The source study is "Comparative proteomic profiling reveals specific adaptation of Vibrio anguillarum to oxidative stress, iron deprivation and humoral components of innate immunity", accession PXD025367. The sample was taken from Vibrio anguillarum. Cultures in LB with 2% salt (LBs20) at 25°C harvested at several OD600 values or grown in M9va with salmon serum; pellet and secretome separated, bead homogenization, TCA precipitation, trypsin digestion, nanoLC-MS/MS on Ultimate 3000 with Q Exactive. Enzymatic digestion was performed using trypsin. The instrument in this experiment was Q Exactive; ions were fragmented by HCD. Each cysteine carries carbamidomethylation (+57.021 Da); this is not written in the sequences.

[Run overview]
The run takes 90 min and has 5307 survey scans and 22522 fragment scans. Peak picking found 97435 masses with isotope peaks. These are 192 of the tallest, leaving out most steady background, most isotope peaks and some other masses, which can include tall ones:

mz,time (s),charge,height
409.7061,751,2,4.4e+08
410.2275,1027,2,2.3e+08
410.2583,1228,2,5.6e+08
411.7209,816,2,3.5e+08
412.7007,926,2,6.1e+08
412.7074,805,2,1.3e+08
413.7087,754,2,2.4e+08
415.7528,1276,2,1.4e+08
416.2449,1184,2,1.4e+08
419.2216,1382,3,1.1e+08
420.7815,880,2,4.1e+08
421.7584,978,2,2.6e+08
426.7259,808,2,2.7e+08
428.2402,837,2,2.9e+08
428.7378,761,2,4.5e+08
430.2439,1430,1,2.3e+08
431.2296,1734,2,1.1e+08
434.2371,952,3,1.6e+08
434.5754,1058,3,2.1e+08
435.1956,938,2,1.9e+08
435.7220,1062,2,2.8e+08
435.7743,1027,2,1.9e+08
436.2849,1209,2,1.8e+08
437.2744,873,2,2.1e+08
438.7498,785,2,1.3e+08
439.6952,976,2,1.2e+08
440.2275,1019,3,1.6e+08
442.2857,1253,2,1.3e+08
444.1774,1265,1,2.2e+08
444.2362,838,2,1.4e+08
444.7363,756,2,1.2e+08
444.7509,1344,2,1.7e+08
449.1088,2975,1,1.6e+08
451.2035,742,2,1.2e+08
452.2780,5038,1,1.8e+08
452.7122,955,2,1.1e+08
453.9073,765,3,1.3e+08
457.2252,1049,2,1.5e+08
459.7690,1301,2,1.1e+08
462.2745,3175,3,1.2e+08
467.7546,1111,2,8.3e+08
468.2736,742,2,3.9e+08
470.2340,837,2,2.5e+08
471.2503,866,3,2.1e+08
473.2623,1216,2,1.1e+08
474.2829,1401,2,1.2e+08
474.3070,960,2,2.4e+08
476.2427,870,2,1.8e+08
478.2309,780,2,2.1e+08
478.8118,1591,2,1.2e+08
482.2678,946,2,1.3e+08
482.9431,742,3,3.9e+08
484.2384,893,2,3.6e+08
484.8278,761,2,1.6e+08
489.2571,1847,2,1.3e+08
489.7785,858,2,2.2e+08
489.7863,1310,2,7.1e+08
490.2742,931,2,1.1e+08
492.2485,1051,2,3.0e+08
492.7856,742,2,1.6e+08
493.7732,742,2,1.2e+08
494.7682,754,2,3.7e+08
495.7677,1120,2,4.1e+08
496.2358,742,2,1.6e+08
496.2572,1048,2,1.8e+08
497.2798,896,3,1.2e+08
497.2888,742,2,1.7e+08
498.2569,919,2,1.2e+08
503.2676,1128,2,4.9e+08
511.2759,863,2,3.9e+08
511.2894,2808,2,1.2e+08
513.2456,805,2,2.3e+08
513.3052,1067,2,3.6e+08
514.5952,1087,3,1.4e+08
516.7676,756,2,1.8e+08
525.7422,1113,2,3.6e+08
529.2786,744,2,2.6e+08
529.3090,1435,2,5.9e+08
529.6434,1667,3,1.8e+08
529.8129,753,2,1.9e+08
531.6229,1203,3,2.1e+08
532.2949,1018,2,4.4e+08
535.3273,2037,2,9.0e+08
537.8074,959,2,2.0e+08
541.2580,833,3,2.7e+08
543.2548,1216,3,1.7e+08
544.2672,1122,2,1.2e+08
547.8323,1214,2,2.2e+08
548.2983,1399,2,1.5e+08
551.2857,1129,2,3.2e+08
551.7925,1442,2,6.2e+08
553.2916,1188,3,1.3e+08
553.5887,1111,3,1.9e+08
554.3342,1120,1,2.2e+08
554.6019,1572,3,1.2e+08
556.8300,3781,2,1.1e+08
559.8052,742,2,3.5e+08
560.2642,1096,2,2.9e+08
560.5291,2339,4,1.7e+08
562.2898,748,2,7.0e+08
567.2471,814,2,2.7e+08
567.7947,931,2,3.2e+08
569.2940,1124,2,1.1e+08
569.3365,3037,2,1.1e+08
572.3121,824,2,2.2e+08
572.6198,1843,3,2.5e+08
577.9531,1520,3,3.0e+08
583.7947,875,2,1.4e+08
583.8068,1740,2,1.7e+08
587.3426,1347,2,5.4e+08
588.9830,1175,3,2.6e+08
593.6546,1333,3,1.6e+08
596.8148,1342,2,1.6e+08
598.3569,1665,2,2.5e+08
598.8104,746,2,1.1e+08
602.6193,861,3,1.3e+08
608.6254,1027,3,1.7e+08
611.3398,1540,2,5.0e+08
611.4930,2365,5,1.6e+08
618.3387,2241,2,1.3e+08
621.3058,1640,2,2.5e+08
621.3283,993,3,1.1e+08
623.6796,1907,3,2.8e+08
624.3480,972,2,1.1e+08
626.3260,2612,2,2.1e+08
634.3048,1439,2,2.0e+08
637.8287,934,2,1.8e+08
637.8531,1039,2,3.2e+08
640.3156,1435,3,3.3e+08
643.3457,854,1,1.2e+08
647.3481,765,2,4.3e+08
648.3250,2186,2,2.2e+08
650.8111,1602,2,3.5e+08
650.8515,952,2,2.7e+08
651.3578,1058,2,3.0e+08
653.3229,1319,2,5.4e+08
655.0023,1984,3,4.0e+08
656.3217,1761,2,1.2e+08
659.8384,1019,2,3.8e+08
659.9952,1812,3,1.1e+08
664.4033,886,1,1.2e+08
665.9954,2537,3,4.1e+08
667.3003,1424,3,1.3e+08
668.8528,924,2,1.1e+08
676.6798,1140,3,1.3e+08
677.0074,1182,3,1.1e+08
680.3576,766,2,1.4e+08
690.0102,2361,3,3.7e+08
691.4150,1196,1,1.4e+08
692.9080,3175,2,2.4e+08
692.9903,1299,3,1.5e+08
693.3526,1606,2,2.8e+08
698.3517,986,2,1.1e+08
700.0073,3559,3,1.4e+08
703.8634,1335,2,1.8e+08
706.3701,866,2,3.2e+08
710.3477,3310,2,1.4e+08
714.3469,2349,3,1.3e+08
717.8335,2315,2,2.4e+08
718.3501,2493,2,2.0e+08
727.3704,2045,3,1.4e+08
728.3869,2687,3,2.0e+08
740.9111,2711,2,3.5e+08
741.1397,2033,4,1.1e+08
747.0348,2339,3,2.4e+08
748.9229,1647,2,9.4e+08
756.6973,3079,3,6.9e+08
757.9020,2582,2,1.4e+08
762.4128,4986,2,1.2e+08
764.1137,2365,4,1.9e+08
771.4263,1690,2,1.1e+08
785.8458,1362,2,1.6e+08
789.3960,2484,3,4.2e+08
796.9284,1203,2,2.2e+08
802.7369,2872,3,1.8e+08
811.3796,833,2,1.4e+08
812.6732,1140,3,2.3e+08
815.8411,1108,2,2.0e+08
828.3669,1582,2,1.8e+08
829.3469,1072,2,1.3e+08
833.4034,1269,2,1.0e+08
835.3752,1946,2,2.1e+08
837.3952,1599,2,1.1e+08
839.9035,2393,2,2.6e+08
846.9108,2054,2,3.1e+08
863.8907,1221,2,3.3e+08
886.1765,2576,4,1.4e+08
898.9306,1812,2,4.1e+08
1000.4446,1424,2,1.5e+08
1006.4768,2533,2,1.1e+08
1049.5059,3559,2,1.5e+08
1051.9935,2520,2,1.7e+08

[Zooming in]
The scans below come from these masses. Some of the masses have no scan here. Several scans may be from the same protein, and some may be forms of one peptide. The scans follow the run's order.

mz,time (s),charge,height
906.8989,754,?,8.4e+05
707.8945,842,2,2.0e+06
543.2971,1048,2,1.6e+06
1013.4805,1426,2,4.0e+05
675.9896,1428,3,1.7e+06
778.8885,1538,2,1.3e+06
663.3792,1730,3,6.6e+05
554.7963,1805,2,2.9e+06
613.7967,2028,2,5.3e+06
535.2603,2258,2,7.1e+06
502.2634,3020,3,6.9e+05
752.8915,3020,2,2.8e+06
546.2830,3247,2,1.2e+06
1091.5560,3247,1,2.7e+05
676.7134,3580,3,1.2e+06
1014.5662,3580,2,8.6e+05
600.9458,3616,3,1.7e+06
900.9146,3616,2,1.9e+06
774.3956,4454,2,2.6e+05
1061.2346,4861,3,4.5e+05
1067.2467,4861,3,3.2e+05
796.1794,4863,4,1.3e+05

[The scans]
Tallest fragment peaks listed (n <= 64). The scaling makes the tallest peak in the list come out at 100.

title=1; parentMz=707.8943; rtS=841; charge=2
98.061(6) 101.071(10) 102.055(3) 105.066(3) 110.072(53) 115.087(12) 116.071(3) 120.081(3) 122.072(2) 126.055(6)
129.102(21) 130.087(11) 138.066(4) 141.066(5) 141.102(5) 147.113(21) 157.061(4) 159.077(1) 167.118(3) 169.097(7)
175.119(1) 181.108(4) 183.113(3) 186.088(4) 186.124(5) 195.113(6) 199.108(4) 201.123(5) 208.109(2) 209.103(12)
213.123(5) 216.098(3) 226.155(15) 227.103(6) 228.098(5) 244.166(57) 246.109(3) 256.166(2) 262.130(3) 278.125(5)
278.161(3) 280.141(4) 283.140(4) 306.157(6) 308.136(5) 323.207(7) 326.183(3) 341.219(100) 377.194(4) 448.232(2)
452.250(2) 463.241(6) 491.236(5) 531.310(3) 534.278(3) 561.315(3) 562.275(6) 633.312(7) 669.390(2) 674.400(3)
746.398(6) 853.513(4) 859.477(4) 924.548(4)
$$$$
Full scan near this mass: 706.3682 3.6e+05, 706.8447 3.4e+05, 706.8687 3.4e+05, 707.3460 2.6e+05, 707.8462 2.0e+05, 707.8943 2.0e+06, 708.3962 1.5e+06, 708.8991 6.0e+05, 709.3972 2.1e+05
Peak identities: y1 +K = 147.113 | y2 +P = 244.166 | y3 +P = 341.219 | y6 +LSQ = 669.390 | y8 +AL = 853.513 | y9 +A = 924.548 | y10++ +H = 531.310 | b3 +GGA = 186.088 | b4 +P = 283.140 | b6 +AH = 491.236 | b7 +A = 562.275 | b8 +A = 633.312 | b9 +L = 746.398 | b10 +L = 859.477 | y1-H2O = 129.102 | y1-NH3 = 130.087 | y2-H2O = 226.155 | y3-H2O = 323.207 | y4-NH3 = 452.250 | a6 = 463.241 | a7 = 534.278 | int AP-CO = 141.102 | int PP-CO = 167.118 | int AP = 169.097 | int AH-CO = 181.108 | int LS-H2O = 183.113 | int PP = 195.113 | int LS = 201.123 | int AH = 209.103 | int SQ = 216.098 | int AAL = 256.166 | int AHA = 280.141 | int PAH = 306.157 | int APAH = 377.194 | int PAHAA = 448.232 | int PAHAAL = 561.315 | imm Q = 101.071 | imm H = 110.072
Potential peptides:
- GGAPAHAALLSQPPK (secure, 99%)
Source protein: Phosphoenolpyruvate carboxylase (ppc, A0A289GG63)

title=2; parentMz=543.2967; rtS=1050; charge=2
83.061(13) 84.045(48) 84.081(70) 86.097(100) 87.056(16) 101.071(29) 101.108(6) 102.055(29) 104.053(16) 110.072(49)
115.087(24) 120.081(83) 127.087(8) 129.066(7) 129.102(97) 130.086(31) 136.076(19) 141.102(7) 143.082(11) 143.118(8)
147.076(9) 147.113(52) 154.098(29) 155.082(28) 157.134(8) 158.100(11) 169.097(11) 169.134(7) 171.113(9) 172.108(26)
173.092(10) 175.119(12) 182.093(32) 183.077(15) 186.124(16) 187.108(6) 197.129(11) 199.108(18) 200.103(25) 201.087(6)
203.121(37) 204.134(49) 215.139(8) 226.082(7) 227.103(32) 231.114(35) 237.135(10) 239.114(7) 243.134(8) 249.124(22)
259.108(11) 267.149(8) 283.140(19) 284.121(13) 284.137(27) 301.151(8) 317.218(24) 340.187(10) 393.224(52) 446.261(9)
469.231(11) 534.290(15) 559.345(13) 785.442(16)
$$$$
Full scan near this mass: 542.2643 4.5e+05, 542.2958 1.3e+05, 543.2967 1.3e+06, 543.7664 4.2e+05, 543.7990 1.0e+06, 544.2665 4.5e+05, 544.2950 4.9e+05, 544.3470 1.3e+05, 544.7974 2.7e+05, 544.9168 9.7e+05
Peak identities: y1 +K = 147.113 | y2 +G = 204.134 | y3 +L = 317.218 | y4 +E = 446.261 | y5 +L = 559.345 | y7 +PE = 785.442 | y7++ = 393.224 | b2 +QA = 200.103 | b3 +T = 301.151 | y1-H2O = 129.102 | y1-NH3 = 130.086 | y2-H2O = 186.124 | y2-NH3 = 187.108 | b2-H2O = 182.093 | b2-NH3 = 183.077 | b3-H2O = 283.140 | b3-NH3 = 284.121 | a1 = 101.071 | a2 = 172.108 | p-H2O++ = 534.290 | int PEL = 340.187 | int PELE = 469.231 | imm E-H2O = 84.045 | imm K-NH3 = 84.081 | imm L/I = 86.097 | imm K = 101.108 | imm E = 102.055
Potential peptides:
- QATPELELGK (secure, 99%)
Source protein: Phosphoenolpyruvate carboxylase (ppc, A0A289GG63)

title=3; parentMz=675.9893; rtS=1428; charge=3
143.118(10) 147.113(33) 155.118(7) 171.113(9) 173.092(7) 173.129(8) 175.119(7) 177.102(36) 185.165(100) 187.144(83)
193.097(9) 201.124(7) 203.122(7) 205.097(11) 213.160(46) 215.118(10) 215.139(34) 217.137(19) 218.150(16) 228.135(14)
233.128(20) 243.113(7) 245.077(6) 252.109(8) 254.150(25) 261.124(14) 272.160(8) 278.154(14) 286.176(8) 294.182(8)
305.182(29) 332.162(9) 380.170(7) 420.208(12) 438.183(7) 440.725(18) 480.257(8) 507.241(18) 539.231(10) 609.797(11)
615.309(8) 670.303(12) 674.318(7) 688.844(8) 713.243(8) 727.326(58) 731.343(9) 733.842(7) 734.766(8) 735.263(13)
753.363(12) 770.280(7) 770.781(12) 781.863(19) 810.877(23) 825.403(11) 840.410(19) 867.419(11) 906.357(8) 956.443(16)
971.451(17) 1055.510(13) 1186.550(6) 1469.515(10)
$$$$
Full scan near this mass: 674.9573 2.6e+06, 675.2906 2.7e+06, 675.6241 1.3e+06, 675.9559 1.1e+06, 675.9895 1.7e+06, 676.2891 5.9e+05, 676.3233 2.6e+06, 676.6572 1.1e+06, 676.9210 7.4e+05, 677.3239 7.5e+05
Peak identities: y1 +K = 147.113 | y2 +A = 218.150 | y3 +S = 305.182 | y4 +D = 420.208 | y5 +S = 507.241 | y6 +Y = 670.303 | y7 +G = 727.326 | y8 +I = 840.410 | y9 +M = 971.451 | y13++ = 733.842 | b2 +GF = 205.097 | b7 = 825.403 | b8 +M = 956.443 | b9 +V = 1055.510 | b10 +M = 1186.550 | y2-NH3 = 201.124 | y14-H2O++ = 781.863 | a2 = 177.102 | int QNH = 380.170
Potential peptides:
- GFIQNHQMVMIGYSDSAK (secure, 99%)
Source protein: Phosphoenolpyruvate carboxylase (ppc, A0A289GG63)

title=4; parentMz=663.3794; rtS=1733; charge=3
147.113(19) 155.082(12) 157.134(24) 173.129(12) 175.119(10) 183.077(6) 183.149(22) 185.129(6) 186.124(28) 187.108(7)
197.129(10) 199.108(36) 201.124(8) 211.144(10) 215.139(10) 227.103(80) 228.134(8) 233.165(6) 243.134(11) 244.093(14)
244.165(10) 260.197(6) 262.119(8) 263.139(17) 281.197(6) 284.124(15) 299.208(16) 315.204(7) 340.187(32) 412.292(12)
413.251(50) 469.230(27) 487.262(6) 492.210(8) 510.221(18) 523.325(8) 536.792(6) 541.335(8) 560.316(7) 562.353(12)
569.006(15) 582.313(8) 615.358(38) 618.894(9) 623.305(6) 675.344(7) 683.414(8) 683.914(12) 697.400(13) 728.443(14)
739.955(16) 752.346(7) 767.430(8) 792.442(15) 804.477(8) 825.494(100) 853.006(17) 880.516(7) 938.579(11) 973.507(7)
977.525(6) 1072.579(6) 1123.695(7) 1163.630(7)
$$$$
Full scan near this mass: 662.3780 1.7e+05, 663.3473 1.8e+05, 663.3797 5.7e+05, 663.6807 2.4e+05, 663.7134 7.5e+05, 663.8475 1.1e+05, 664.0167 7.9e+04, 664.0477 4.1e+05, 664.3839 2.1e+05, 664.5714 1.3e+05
Peak identities: y1 +K = 147.113 | y3 +PA = 315.204 | y6 +GSR = 615.358 | y7 +L = 728.443 | y8 +P = 825.494 | y8++ = 413.251 | y9 +L = 938.579 | y11 +GK = 1123.695 | y11++ = 562.353 | y12++ +L = 618.894 | y13++ +E = 683.414 | y14++ +L = 739.955 | y15++ +E = 804.477 | y16++ +P = 853.006 | y16+++ = 569.006 | b2 +[Gln->pyro-Glu]-QA = 183.077 | b3 +T = 284.124 | b5 +PE = 510.221 | b6 +L = 623.305 | b7 +E = 752.346 | b11 = 1163.630 | b11++ = 582.313 | y2-NH3 = 201.124 | b5-H2O = 492.210 | a2 = 155.082 | int LP-CO = 183.149 | int GK = 186.124 | int TP = 199.108 | int LP = 211.144 | int EL-CO = 215.139 | int PE = 227.103 | int EL = 243.134 | int LGK = 299.208 | int PEL = 340.187 | int LGKL = 412.292 | int PELE = 469.230 | y13++ isotope = 683.914
Potential peptides:
- [Gln->pyro-Glu]-QATPELELGKLPLGSRPAK (secure, 99%)
Source protein: Phosphoenolpyruvate carboxylase (ppc, A0A289GG63)

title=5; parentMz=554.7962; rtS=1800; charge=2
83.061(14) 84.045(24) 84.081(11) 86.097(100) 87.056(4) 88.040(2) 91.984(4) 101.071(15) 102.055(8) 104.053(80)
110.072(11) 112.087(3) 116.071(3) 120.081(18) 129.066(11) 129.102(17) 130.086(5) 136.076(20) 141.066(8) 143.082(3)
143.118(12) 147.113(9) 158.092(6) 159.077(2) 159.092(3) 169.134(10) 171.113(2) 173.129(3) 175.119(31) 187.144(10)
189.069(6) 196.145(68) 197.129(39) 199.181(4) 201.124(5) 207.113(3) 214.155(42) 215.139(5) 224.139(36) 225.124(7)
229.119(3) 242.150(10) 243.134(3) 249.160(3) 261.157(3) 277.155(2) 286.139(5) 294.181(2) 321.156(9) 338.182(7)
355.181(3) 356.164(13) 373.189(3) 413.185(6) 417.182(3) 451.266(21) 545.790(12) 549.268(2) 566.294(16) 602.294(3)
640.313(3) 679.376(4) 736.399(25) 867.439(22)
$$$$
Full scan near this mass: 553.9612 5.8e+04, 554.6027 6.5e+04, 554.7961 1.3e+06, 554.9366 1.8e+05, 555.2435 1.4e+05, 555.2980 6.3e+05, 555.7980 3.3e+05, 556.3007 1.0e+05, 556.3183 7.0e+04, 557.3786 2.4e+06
Peak identities: y1 +R = 175.119 | y2 +Y = 338.182 | y3 +L = 451.266 | y4 +D = 566.294 | y5 +I = 679.376 | y6 +G = 736.399 | y7 +M = 867.439 | b2 +QL = 242.150 | b3 +M = 373.189 | y1-NH3 = 158.092 | y2-NH3 = 321.156 | y4-NH3 = 549.268 | b2-H2O = 224.139 | b2-NH3 = 225.124 | b3-H2O = 355.181 | b3-NH3 = 356.164 | b4-NH3 = 413.185 | b6-H2O = 640.313 | a1 = 101.071 | a2 = 214.155 | p-H2O++ = 545.790 | int GI-CO = 143.118 | int GI = 171.113 | int MG = 189.069 | int ID-CO = 201.124 | int ID = 229.119 | int LY-CO = 249.160 | int LY = 277.155 | int GID = 286.139 | int MGID = 417.182 | imm Q-NH3 = 84.045 | imm L/I = 86.097 | imm D = 88.040 | imm M = 104.053 | imm R-NH3 = 112.087 | imm Y = 136.076
Potential peptides:
- QLMGIDLYR (secure, 99%)
Source protein: Phosphoenolpyruvate carboxylase (ppc, A0A289GG63)

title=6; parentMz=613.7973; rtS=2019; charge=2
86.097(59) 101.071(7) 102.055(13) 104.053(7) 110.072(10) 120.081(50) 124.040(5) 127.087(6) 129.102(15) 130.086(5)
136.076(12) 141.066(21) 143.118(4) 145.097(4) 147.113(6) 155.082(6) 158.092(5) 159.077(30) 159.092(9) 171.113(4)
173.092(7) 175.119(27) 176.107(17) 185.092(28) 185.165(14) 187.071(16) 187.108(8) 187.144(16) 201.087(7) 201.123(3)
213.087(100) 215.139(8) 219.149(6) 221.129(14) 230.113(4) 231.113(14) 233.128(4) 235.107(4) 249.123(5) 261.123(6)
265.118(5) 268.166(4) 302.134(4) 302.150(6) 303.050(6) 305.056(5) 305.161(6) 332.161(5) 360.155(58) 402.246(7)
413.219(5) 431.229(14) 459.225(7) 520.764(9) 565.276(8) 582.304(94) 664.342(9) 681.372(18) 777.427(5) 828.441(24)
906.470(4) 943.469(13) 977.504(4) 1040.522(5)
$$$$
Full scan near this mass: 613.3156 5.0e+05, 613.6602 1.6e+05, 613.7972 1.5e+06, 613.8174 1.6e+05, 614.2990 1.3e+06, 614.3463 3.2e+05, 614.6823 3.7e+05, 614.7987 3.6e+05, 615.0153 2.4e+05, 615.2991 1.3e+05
Peak identities: y1 +R = 175.119 | y4 +PYF = 582.304 | y5 +V = 681.372 | y6 +F = 828.441 | y7 +D = 943.469 | y8 +P = 1040.522 | y8++ = 520.764 | b2 +GE = 187.071 | y1-NH3 = 158.092 | y2-NH3 = 305.161 | y4-NH3 = 565.276 | y5-NH3 = 664.342 | a2 = 159.077 | int PDF = 360.155 | int PDFV = 459.225 | imm E = 102.055 | imm F = 120.081 | imm Y = 136.076
Potential peptides:
- GEPDFVPYFR (secure, 99%)
Source protein: Phosphoenolpyruvate carboxylase (ppc, A0A289GG63)

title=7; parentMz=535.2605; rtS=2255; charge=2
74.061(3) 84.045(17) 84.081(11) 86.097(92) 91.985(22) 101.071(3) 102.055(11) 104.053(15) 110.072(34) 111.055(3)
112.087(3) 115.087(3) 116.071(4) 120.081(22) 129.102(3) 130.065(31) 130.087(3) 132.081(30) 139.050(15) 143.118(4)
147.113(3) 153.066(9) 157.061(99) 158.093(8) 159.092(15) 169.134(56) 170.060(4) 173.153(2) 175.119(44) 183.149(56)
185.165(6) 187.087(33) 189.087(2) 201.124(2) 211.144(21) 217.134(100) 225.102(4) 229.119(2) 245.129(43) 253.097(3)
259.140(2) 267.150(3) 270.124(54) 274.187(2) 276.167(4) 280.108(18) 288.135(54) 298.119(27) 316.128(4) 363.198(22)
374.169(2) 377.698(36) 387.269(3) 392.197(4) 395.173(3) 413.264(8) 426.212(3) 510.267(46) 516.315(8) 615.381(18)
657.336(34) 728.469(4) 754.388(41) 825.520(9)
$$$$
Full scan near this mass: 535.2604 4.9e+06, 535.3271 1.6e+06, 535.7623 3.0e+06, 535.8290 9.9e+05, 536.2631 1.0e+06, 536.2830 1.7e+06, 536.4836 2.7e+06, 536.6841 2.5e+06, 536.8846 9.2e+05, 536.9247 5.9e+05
Peak identities: y1 +R = 175.119 | y2 +T = 276.167 | y3 +S = 363.198 | y4 +F = 510.267 | y5 +F = 657.336 | y6 +P = 754.388 | y6++ = 377.698 | b2 +EW = 316.128 | y1-NH3 = 158.093 | y2-NH3 = 259.140 | b2-H2O = 298.119 | b3-H2O = 395.173 | a1 = 102.055 | a2 = 288.135 | int PFF = 392.197 | imm T = 74.061 | imm E-H2O = 84.045 | imm R-NH3 = 112.087 | imm F = 120.081 | imm W = 159.092
Potential peptides:
- EWPFFSTR (secure, 99%)
Source protein: Phosphoenolpyruvate carboxylase (ppc, A0A289GG63)
Likely also present: LMPIVEIVR, charge 2, m/z 535.33; its peaks: y2 = 274.187 | y3 = 387.269 | y4 = 516.315 | y5 = 615.381 | y6 = 728.469 | y7 = 825.520

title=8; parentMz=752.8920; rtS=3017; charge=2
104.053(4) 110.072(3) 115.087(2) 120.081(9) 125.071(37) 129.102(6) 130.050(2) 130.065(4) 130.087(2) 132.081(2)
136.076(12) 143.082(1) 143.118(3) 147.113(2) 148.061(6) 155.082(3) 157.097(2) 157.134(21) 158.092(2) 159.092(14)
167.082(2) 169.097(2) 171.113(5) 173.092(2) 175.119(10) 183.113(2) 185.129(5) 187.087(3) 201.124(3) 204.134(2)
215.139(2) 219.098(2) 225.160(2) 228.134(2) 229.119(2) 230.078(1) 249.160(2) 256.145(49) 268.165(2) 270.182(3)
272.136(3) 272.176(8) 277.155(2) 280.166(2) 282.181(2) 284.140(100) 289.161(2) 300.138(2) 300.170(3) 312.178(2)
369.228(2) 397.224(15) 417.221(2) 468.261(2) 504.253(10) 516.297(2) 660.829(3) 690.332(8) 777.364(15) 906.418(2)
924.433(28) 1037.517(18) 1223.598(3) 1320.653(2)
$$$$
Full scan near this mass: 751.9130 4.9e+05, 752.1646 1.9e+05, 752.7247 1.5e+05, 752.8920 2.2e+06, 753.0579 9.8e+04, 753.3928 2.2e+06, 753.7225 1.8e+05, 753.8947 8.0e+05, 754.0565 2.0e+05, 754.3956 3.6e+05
Peak identities: y1 +R = 175.119 | y2 +N = 289.161 | y3 +Q = 417.221 | y4 +S = 504.253 | y5 +W = 690.332 | y6 +S = 777.364 | y7 +F = 924.433 | y8 +I = 1037.517 | y9 +W = 1223.598 | y10 +P = 1320.653 | y10++ = 660.829 | b2 +AI = 185.129 | b3 +P = 282.181 | b4 +W = 468.261 | y1-NH3 = 158.092 | y2-NH3 = 272.136 | y7-H2O = 906.418 | a2 = 157.134 | int IPW = 397.224 | imm F = 120.081 | imm W = 159.092
Potential peptides:
- AIPWIFSWSQNR (secure, 99%)
Source protein: Phosphoenolpyruvate carboxylase (ppc, A0A289GG63)

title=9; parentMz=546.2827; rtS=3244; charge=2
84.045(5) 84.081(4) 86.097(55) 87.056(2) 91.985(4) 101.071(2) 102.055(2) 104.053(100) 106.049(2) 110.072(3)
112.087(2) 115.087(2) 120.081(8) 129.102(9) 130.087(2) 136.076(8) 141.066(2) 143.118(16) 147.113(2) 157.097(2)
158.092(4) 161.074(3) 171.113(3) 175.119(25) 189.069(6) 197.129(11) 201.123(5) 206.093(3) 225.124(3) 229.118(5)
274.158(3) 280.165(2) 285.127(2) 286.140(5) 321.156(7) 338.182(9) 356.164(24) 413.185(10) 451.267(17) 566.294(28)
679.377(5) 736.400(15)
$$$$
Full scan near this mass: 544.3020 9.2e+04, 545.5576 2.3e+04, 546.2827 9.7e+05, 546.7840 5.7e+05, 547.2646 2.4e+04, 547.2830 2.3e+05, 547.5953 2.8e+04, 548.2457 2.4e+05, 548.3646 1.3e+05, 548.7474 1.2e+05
Compared with scan 5, the neutral mass is about 17.03 Da lighter. Shared peaks include that scan's y1, y2, y3, y4, y5 and y6. Shifted by that mass: scan 5's b2 to 225.124, b3 to 356.164.
Peak identities: y1 +R = 175.119 | y2 +Y = 338.182 | y3 +L = 451.267 | y4 +D = 566.294 | y5 +I = 679.377 | y6 +G = 736.400 | b2 +[Gln->pyro-Glu]-QL = 225.124 | b3 +M = 356.164 | b4 +G = 413.185 | y1-NH3 = 158.092 | y2-NH3 = 321.156 | a1 = 84.045 | a2 = 197.129 | int GI-CO = 143.118 | int MG-CO = 161.074 | int GI = 171.113 | int MG = 189.069 | int ID-CO = 201.123 | int ID = 229.118 | int GID = 286.140 | imm L/I = 86.097 | imm Q = 101.071 | imm M = 104.053 | imm R-NH3 = 112.087 | imm Y = 136.076
Potential peptides:
- [Gln->pyro-Glu]-QLMGIDLYR (secure, 99%)
Source protein: Phosphoenolpyruvate carboxylase (ppc, A0A289GG63)

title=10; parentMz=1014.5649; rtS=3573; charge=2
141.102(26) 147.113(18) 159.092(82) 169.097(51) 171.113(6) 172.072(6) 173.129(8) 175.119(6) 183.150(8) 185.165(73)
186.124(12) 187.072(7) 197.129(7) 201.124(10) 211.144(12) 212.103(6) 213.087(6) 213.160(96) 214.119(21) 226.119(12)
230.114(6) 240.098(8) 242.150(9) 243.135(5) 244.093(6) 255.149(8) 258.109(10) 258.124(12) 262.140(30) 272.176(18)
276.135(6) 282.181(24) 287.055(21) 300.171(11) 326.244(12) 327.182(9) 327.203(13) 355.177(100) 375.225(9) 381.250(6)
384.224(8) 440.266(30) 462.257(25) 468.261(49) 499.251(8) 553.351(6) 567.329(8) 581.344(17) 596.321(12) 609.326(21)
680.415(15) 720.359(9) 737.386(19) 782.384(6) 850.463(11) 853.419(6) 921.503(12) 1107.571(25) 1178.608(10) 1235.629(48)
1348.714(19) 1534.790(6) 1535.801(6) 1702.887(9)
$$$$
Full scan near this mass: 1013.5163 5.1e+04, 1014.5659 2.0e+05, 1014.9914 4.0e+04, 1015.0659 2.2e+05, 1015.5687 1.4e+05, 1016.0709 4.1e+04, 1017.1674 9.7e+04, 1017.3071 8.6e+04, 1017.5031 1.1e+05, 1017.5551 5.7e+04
Peak identities: y1 +K = 147.113 | y2 +D = 262.140 | y3 +I = 375.225 | y4 +S = 462.257 | y5 +F = 609.326 | y6 +Q = 737.386 | y7 +I = 850.463 | y8 +A = 921.503 | y10 +GE = 1107.571 | y11 +A = 1178.608 | y12 +G = 1235.629 | y13 +L = 1348.714 | y14 +W = 1534.790 | y16 +PA = 1702.887 | b2 +LV = 213.160 | b3 +L = 326.244 | b6 +PAW = 680.415 | y6-NH3 = 720.359 | a2 = 185.165 | int PA-CO = 141.102 | int PA = 169.097 | int LG = 171.113 | int SI-CO = 173.129 | int LP-CO = 183.150 | int GE = 187.072 | int SI = 201.124 | int LP = 211.144 | int AGE-H2O = 240.098 | int IQ = 242.150 | int AGE = 258.109 | int AW = 258.124 | int WL-CO = 272.176 | int QF = 276.135 | int LPA = 282.181 | int WL = 300.171 | int PAW = 355.177 | int VLPA = 381.250 | int LPAW = 468.261 | int PAWLGA = 596.321 | imm W = 159.092 | y14 isotope = 1535.801
Potential peptides:
- LVLPAWLGAGEAIQFSIDK (secure, 99%)
Source protein: Phosphoenolpyruvate carboxylase (ppc, A0A289GG63)

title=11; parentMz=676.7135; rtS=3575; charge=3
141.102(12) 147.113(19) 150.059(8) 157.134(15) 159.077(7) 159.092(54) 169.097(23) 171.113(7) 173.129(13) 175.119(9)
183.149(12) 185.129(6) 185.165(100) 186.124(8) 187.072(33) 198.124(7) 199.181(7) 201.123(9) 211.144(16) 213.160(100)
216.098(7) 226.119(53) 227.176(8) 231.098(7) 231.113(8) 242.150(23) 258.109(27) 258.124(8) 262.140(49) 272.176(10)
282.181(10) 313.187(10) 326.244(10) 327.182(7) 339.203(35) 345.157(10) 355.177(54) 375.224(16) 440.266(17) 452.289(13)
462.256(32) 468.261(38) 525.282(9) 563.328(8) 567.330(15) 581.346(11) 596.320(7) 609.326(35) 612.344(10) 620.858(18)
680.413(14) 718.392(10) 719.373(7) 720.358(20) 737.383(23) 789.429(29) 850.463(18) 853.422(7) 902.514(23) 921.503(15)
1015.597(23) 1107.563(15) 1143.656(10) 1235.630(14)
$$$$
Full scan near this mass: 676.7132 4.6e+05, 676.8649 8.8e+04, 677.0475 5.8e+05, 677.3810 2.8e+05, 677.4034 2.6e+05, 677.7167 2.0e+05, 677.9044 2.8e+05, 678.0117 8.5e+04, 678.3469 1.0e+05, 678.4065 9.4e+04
The same neutral mass as scan 10, at another charge and at about the same time. The peaks in common include scan 10's y3, y4, y5, y6, y7, y8, y10 and y12.
Peak identities: y1 +K = 147.113 | y2 +D = 262.140 | y3 +I = 375.224 | y4 +S = 462.256 | y5 +F = 609.326 | y6 +Q = 737.383 | y7 +I = 850.463 | y8 +A = 921.503 | y10 +GE = 1107.563 | y12 +GA = 1235.630 | b2 +LV = 213.160 | b3 +L = 326.244 | b6 +PAW = 680.413 | y6-H2O = 719.373 | y6-NH3 = 720.358 | a2 = 185.165 | int PA-CO = 141.102 | int AI-CO = 157.134 | int GE-CO = 159.077 | int PA = 169.097 | int LG = 171.113 | int SI-CO = 173.129 | int LP-CO = 183.149 | int AI = 185.129 | int GE = 187.072 | int SI = 201.123 | int LP = 211.144 | int IQ = 242.150 | int AGE = 258.109 | int AW = 258.124 | int LPA = 282.181 | int AIQ = 313.187 | int PAW = 355.177 | int LPAW = 468.261 | int PAWLG = 525.282 | int PAWLGA = 596.320 | imm W = 159.092
Potential peptides:
- LVLPAWLGAGEAIQFSIDK (secure, 99%)
Source protein: Phosphoenolpyruvate carboxylase (ppc, A0A289GG63)

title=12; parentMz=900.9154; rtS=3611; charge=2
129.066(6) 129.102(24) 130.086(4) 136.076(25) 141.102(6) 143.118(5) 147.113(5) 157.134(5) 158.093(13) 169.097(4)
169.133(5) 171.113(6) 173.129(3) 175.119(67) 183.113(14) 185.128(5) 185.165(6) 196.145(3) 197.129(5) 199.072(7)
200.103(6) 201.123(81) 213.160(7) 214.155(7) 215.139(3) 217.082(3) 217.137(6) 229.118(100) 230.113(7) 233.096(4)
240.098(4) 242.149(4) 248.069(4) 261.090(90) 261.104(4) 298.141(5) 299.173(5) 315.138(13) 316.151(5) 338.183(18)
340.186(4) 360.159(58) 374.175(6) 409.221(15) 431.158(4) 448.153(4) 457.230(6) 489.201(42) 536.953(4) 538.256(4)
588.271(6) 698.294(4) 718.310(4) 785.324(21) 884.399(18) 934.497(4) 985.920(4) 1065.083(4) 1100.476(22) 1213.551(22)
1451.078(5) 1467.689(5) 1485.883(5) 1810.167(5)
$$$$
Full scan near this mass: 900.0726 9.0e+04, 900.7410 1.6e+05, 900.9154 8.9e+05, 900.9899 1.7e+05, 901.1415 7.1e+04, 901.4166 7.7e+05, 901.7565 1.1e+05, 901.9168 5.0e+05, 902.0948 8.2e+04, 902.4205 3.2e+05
Peak identities: y1 +R = 175.119 | y2 +Y = 338.183 | y3 +A = 409.221 | y5 +CE = 698.294 | y6 +S = 785.324 | y7 +V = 884.399 | y9 +SE = 1100.476 | y10 +L = 1213.551 | b2 +DL = 229.118 | b3 +M = 360.159 | b4 +E = 489.201 | b5 +V = 588.271 | y1-NH3 = 158.093 | a2 = 201.123 | int VL-CO = 185.165 | int SE-H2O = 199.072 | int VL = 213.160 | int SE = 217.082 | int ME-CO = 233.096 | int SC = 248.069 | int ME = 261.090 | int SEV-H2O = 298.141 | int SEV = 316.151 | int LME = 374.175 | int SCEA = 448.153 | imm Y = 136.076
Potential peptides:
- DLMEVLSEVSCEAYR (secure, 99%)
Source protein: Phosphoenolpyruvate carboxylase (ppc, A0A289GG63)

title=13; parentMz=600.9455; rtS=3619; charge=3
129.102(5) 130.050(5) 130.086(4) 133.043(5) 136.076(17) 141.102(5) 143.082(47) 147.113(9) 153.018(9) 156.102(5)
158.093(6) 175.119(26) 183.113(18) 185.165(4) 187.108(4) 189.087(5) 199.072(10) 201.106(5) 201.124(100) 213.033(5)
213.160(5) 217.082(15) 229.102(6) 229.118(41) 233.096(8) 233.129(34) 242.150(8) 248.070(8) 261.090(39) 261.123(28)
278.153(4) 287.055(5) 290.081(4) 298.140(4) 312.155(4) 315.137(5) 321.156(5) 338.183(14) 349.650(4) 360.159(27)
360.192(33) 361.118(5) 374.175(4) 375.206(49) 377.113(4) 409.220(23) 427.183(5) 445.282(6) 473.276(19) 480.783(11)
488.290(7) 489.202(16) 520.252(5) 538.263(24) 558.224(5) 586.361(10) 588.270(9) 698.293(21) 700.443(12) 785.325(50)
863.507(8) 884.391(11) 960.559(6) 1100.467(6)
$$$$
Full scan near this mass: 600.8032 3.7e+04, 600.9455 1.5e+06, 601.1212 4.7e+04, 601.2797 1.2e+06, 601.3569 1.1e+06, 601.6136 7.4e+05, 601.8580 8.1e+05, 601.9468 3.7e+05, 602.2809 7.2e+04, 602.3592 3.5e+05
Same neutral mass as scan 12, in a different charge state and at about the same time. Shared peaks include that scan's b5, y1, y2, y3, y5, y6, y7 and y9.
Peak identities: y1 +R = 175.119 | y2 +Y = 338.183 | y3 +A = 409.220 | y4 +E = 538.263 | y5 +C = 698.293 | y5++ = 349.650 | y6 +S = 785.325 | y7 +V = 884.391 | y9 +SE = 1100.467 | b2 +DL = 229.118 | b3 +M = 360.159 | b4 +E = 489.202 | b5 +V = 588.270 | y1-NH3 = 158.093 | y2-NH3 = 321.156 | y4-H2O = 520.252 | y4-NH3++ = 261.123 | a2 = 201.124 | int VL-CO = 185.165 | int VS = 187.108 | int SE-CO = 189.087 | int SE-H2O = 199.072 | int VL = 213.160 | int SE = 217.082 | int ME-CO = 233.096 | int SC = 248.070 | int ME = 261.090 | int CE = 290.081 | int CEA = 361.118 | int LME = 374.175 | int SCE = 377.113 | imm C(cam) = 133.043 | imm Y = 136.076
Potential peptides:
- DLMEVLSEVSCEAYR (secure, 99%)
Source protein: Phosphoenolpyruvate carboxylase (ppc, A0A289GG63)

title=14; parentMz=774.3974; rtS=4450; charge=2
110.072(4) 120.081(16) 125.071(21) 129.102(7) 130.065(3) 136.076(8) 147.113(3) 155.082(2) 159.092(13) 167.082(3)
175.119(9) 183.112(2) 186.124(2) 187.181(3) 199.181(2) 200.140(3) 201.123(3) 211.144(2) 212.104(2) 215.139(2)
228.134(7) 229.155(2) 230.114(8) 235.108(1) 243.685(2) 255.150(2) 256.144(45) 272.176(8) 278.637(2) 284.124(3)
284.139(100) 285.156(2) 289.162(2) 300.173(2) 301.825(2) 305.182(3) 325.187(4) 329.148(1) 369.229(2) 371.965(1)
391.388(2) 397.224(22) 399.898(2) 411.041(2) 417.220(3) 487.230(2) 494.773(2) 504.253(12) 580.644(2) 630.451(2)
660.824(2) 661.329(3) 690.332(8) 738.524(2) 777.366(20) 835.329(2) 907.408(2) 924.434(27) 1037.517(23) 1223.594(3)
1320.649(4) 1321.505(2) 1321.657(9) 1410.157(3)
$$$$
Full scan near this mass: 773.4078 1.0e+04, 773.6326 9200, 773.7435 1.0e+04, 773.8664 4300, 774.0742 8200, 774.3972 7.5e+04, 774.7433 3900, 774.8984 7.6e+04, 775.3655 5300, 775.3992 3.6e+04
Compared with scan 8, the neutral mass is about 43.01 Da heavier. Shared peaks include scan 8's y4, y5, y6, y7, y8, y9, y10 and y10++. Moved by the same mass: scan 8's b2 to 228.134, b3 to 325.187.
Peak identities: y1 +R = 175.119 | y2 +N = 289.162 | y3 +Q = 417.220 | y4 +S = 504.253 | y5 +W = 690.332 | y6 +S = 777.366 | y7 +F = 924.434 | y8 +I = 1037.517 | y9 +W = 1223.594 | y10 +P = 1320.649 | y10++ = 660.824 | b2 +[Carbamyl]-AI = 228.134 | b3 +P = 325.187 | y4-NH3 = 487.230 | y7-NH3 = 907.408 | a2 = 200.140 | int IPW = 397.224 | imm F = 120.081 | imm W = 159.092 | y10++ isotope = 661.329
Potential peptides:
- [Carbamyl]-AIPWIFSWSQNR (probable, 90%)
Source protein: Phosphoenolpyruvate carboxylase (ppc, A0A289GG63)

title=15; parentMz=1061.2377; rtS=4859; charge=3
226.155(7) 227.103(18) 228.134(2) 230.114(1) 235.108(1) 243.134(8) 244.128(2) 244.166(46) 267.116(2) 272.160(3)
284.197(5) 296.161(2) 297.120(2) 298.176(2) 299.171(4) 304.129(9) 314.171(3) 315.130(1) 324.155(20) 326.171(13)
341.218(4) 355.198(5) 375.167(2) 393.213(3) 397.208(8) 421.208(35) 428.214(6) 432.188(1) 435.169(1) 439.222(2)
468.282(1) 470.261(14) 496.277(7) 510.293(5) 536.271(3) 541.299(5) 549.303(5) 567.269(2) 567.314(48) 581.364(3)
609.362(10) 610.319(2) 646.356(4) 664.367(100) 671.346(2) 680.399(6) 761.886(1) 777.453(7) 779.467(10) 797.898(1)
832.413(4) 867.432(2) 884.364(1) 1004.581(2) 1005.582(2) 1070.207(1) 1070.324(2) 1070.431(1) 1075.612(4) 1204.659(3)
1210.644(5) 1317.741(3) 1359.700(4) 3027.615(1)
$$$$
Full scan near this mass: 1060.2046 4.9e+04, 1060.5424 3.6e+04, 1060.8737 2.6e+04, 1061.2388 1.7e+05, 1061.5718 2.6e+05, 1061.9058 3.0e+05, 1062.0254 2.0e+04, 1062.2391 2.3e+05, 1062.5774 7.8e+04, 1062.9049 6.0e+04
Peak identities: y2 +PK = 244.166 | y4 +PE = 470.261 | y5 +P = 567.314 | y6 +P = 664.367 | y7 +L = 777.453 | y9 +NL = 1004.581 | y10 +A = 1075.612 | y11 +E = 1204.659 | y12 +L = 1317.741 | b3 +LGL = 284.197 | b5 +PE = 510.293 | b6 +V = 609.362 | b7 +A = 680.399 | b8 +V = 779.467 | b13 = 1359.700 | y2-H2O = 226.155 | y3-H2O = 355.198 | y5-H2O = 549.303 | y6-H2O = 646.356 | b12-H2O = 1210.644 | a6 = 581.364 | int PE = 227.103 | int NL = 228.134 | int ASA = 230.114 | int SF = 235.108 | int LE = 243.134 | int SAI = 272.160 | int LEA-H2O = 296.161 | int EAN-H2O = 297.120 | int ANL = 299.171 | int LEA = 314.171 | int EAN = 315.130 | int PPE = 324.155 | int PEV = 326.171 | int NLL = 341.218 | int GLPE = 397.208 | int PPPE = 421.208 | int LEAN = 428.214 | int PEVAV = 496.277 | int PEVAVN = 610.319 | y9 isotope = 1005.582
Potential peptides:
- LGLPEVAVNSFTMYASAILEANLLPPPEPK (secure, 99%)
Source protein: Phosphoenolpyruvate carboxylase (ppc, A0A289GG63)

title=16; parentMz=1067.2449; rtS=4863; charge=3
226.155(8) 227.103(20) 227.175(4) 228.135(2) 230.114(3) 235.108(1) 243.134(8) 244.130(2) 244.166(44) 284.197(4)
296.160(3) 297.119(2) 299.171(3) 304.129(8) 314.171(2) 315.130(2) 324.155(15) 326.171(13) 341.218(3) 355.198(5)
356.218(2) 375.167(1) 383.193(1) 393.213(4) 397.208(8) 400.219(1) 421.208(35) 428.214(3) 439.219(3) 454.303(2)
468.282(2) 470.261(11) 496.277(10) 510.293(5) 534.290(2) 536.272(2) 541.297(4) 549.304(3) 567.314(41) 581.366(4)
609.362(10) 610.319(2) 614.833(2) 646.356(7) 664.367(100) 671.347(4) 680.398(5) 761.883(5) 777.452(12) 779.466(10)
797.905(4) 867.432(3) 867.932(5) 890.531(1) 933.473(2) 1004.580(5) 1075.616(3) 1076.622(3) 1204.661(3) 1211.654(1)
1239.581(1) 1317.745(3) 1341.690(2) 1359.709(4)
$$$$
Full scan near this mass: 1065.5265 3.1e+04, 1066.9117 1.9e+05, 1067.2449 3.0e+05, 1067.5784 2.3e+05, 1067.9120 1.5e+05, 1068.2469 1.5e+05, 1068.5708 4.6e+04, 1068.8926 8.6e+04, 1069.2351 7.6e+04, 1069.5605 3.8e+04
Peak identities: y2 +PK = 244.166 | y4 +PE = 470.261 | y5 +P = 567.314 | y6 +P = 664.367 | y7 +L = 777.452 | y8 +L = 890.531 | y9 +N = 1004.580 | y10 +A = 1075.616 | y11 +E = 1204.661 | y12 +L = 1317.745 | b3 +LGL = 284.197 | b5 +PE = 510.293 | b6 +V = 609.362 | b7 +A = 680.398 | b8 +V = 779.466 | y2-H2O = 226.155 | y3-H2O = 355.198 | y5-H2O = 549.304 | y6-H2O = 646.356 | a6 = 581.366 | int PE = 227.103 | int IL = 227.175 | int NL = 228.135 | int ASA = 230.114 | int SF = 235.108 | int LE = 243.134 | int LEA-H2O = 296.160 | int EAN-H2O = 297.119 | int ANL = 299.171 | int LEA = 314.171 | int EAN = 315.130 | int PPE = 324.155 | int PEV = 326.171 | int NLL = 341.218 | int ILE = 356.218 | int GLPE = 397.208 | int PPPE = 421.208 | int LEAN = 428.214 | int PEVAV = 496.277 | int PEVAVN = 610.319 | y10 isotope = 1076.622
Potential peptides:
- LGLPEVAVNSFTM[Oxidation]YASAILEANLLPPPEPK picked at isotope +2 (probable, 90%)
Source protein: Phosphoenolpyruvate carboxylase (ppc, A0A289GG63)

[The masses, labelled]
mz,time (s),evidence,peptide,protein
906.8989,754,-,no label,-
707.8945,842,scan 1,GGAPAHAALLSQPPK,ppc
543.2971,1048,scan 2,QATPELELGK,ppc
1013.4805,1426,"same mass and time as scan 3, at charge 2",GFIQNHQMVMIGYSDSAK,ppc
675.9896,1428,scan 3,GFIQNHQMVMIGYSDSAK,ppc
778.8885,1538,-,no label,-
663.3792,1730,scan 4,[Gln->pyro-Glu]-QATPELELGKLPLGSRPAK,ppc
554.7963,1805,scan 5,QLMGIDLYR,ppc
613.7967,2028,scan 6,GEPDFVPYFR,ppc
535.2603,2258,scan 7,EWPFFSTR,ppc
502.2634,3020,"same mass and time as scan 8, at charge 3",AIPWIFSWSQNR,ppc
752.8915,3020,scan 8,AIPWIFSWSQNR,ppc
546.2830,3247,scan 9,[Gln->pyro-Glu]-QLMGIDLYR,ppc
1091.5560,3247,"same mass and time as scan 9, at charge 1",[Gln->pyro-Glu]-QLMGIDLYR,ppc
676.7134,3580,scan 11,LVLPAWLGAGEAIQFSIDK,ppc
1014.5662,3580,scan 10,LVLPAWLGAGEAIQFSIDK,ppc
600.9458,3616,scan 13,DLMEVLSEVSCEAYR,ppc
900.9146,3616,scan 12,DLMEVLSEVSCEAYR,ppc
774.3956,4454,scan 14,[Carbamyl]-AIPWIFSWSQNR,ppc
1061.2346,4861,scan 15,LGLPEVAVNSFTMYASAILEANLLPPPEPK,ppc
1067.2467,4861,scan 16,LGLPEVAVNSFTM[Oxidation]YASAILEANLLPPPEPK picked at isotope +2,ppc
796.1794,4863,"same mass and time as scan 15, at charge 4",LGLPEVAVNSFTMYASAILEANLLPPPEPK,ppc

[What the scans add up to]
- Scans 1, 2, 3, 4, 5, 6, 7, 8, 9, 10, 11, 12, 13, 14, 15 and 16: 11 peptides of Phosphoenolpyruvate carboxylase (ppc, A0A289GG63). These scans cover residues 518-544, 586-600, 619-648, 653-667, 672-700, 712-742 and 754-761 of its 877 residues.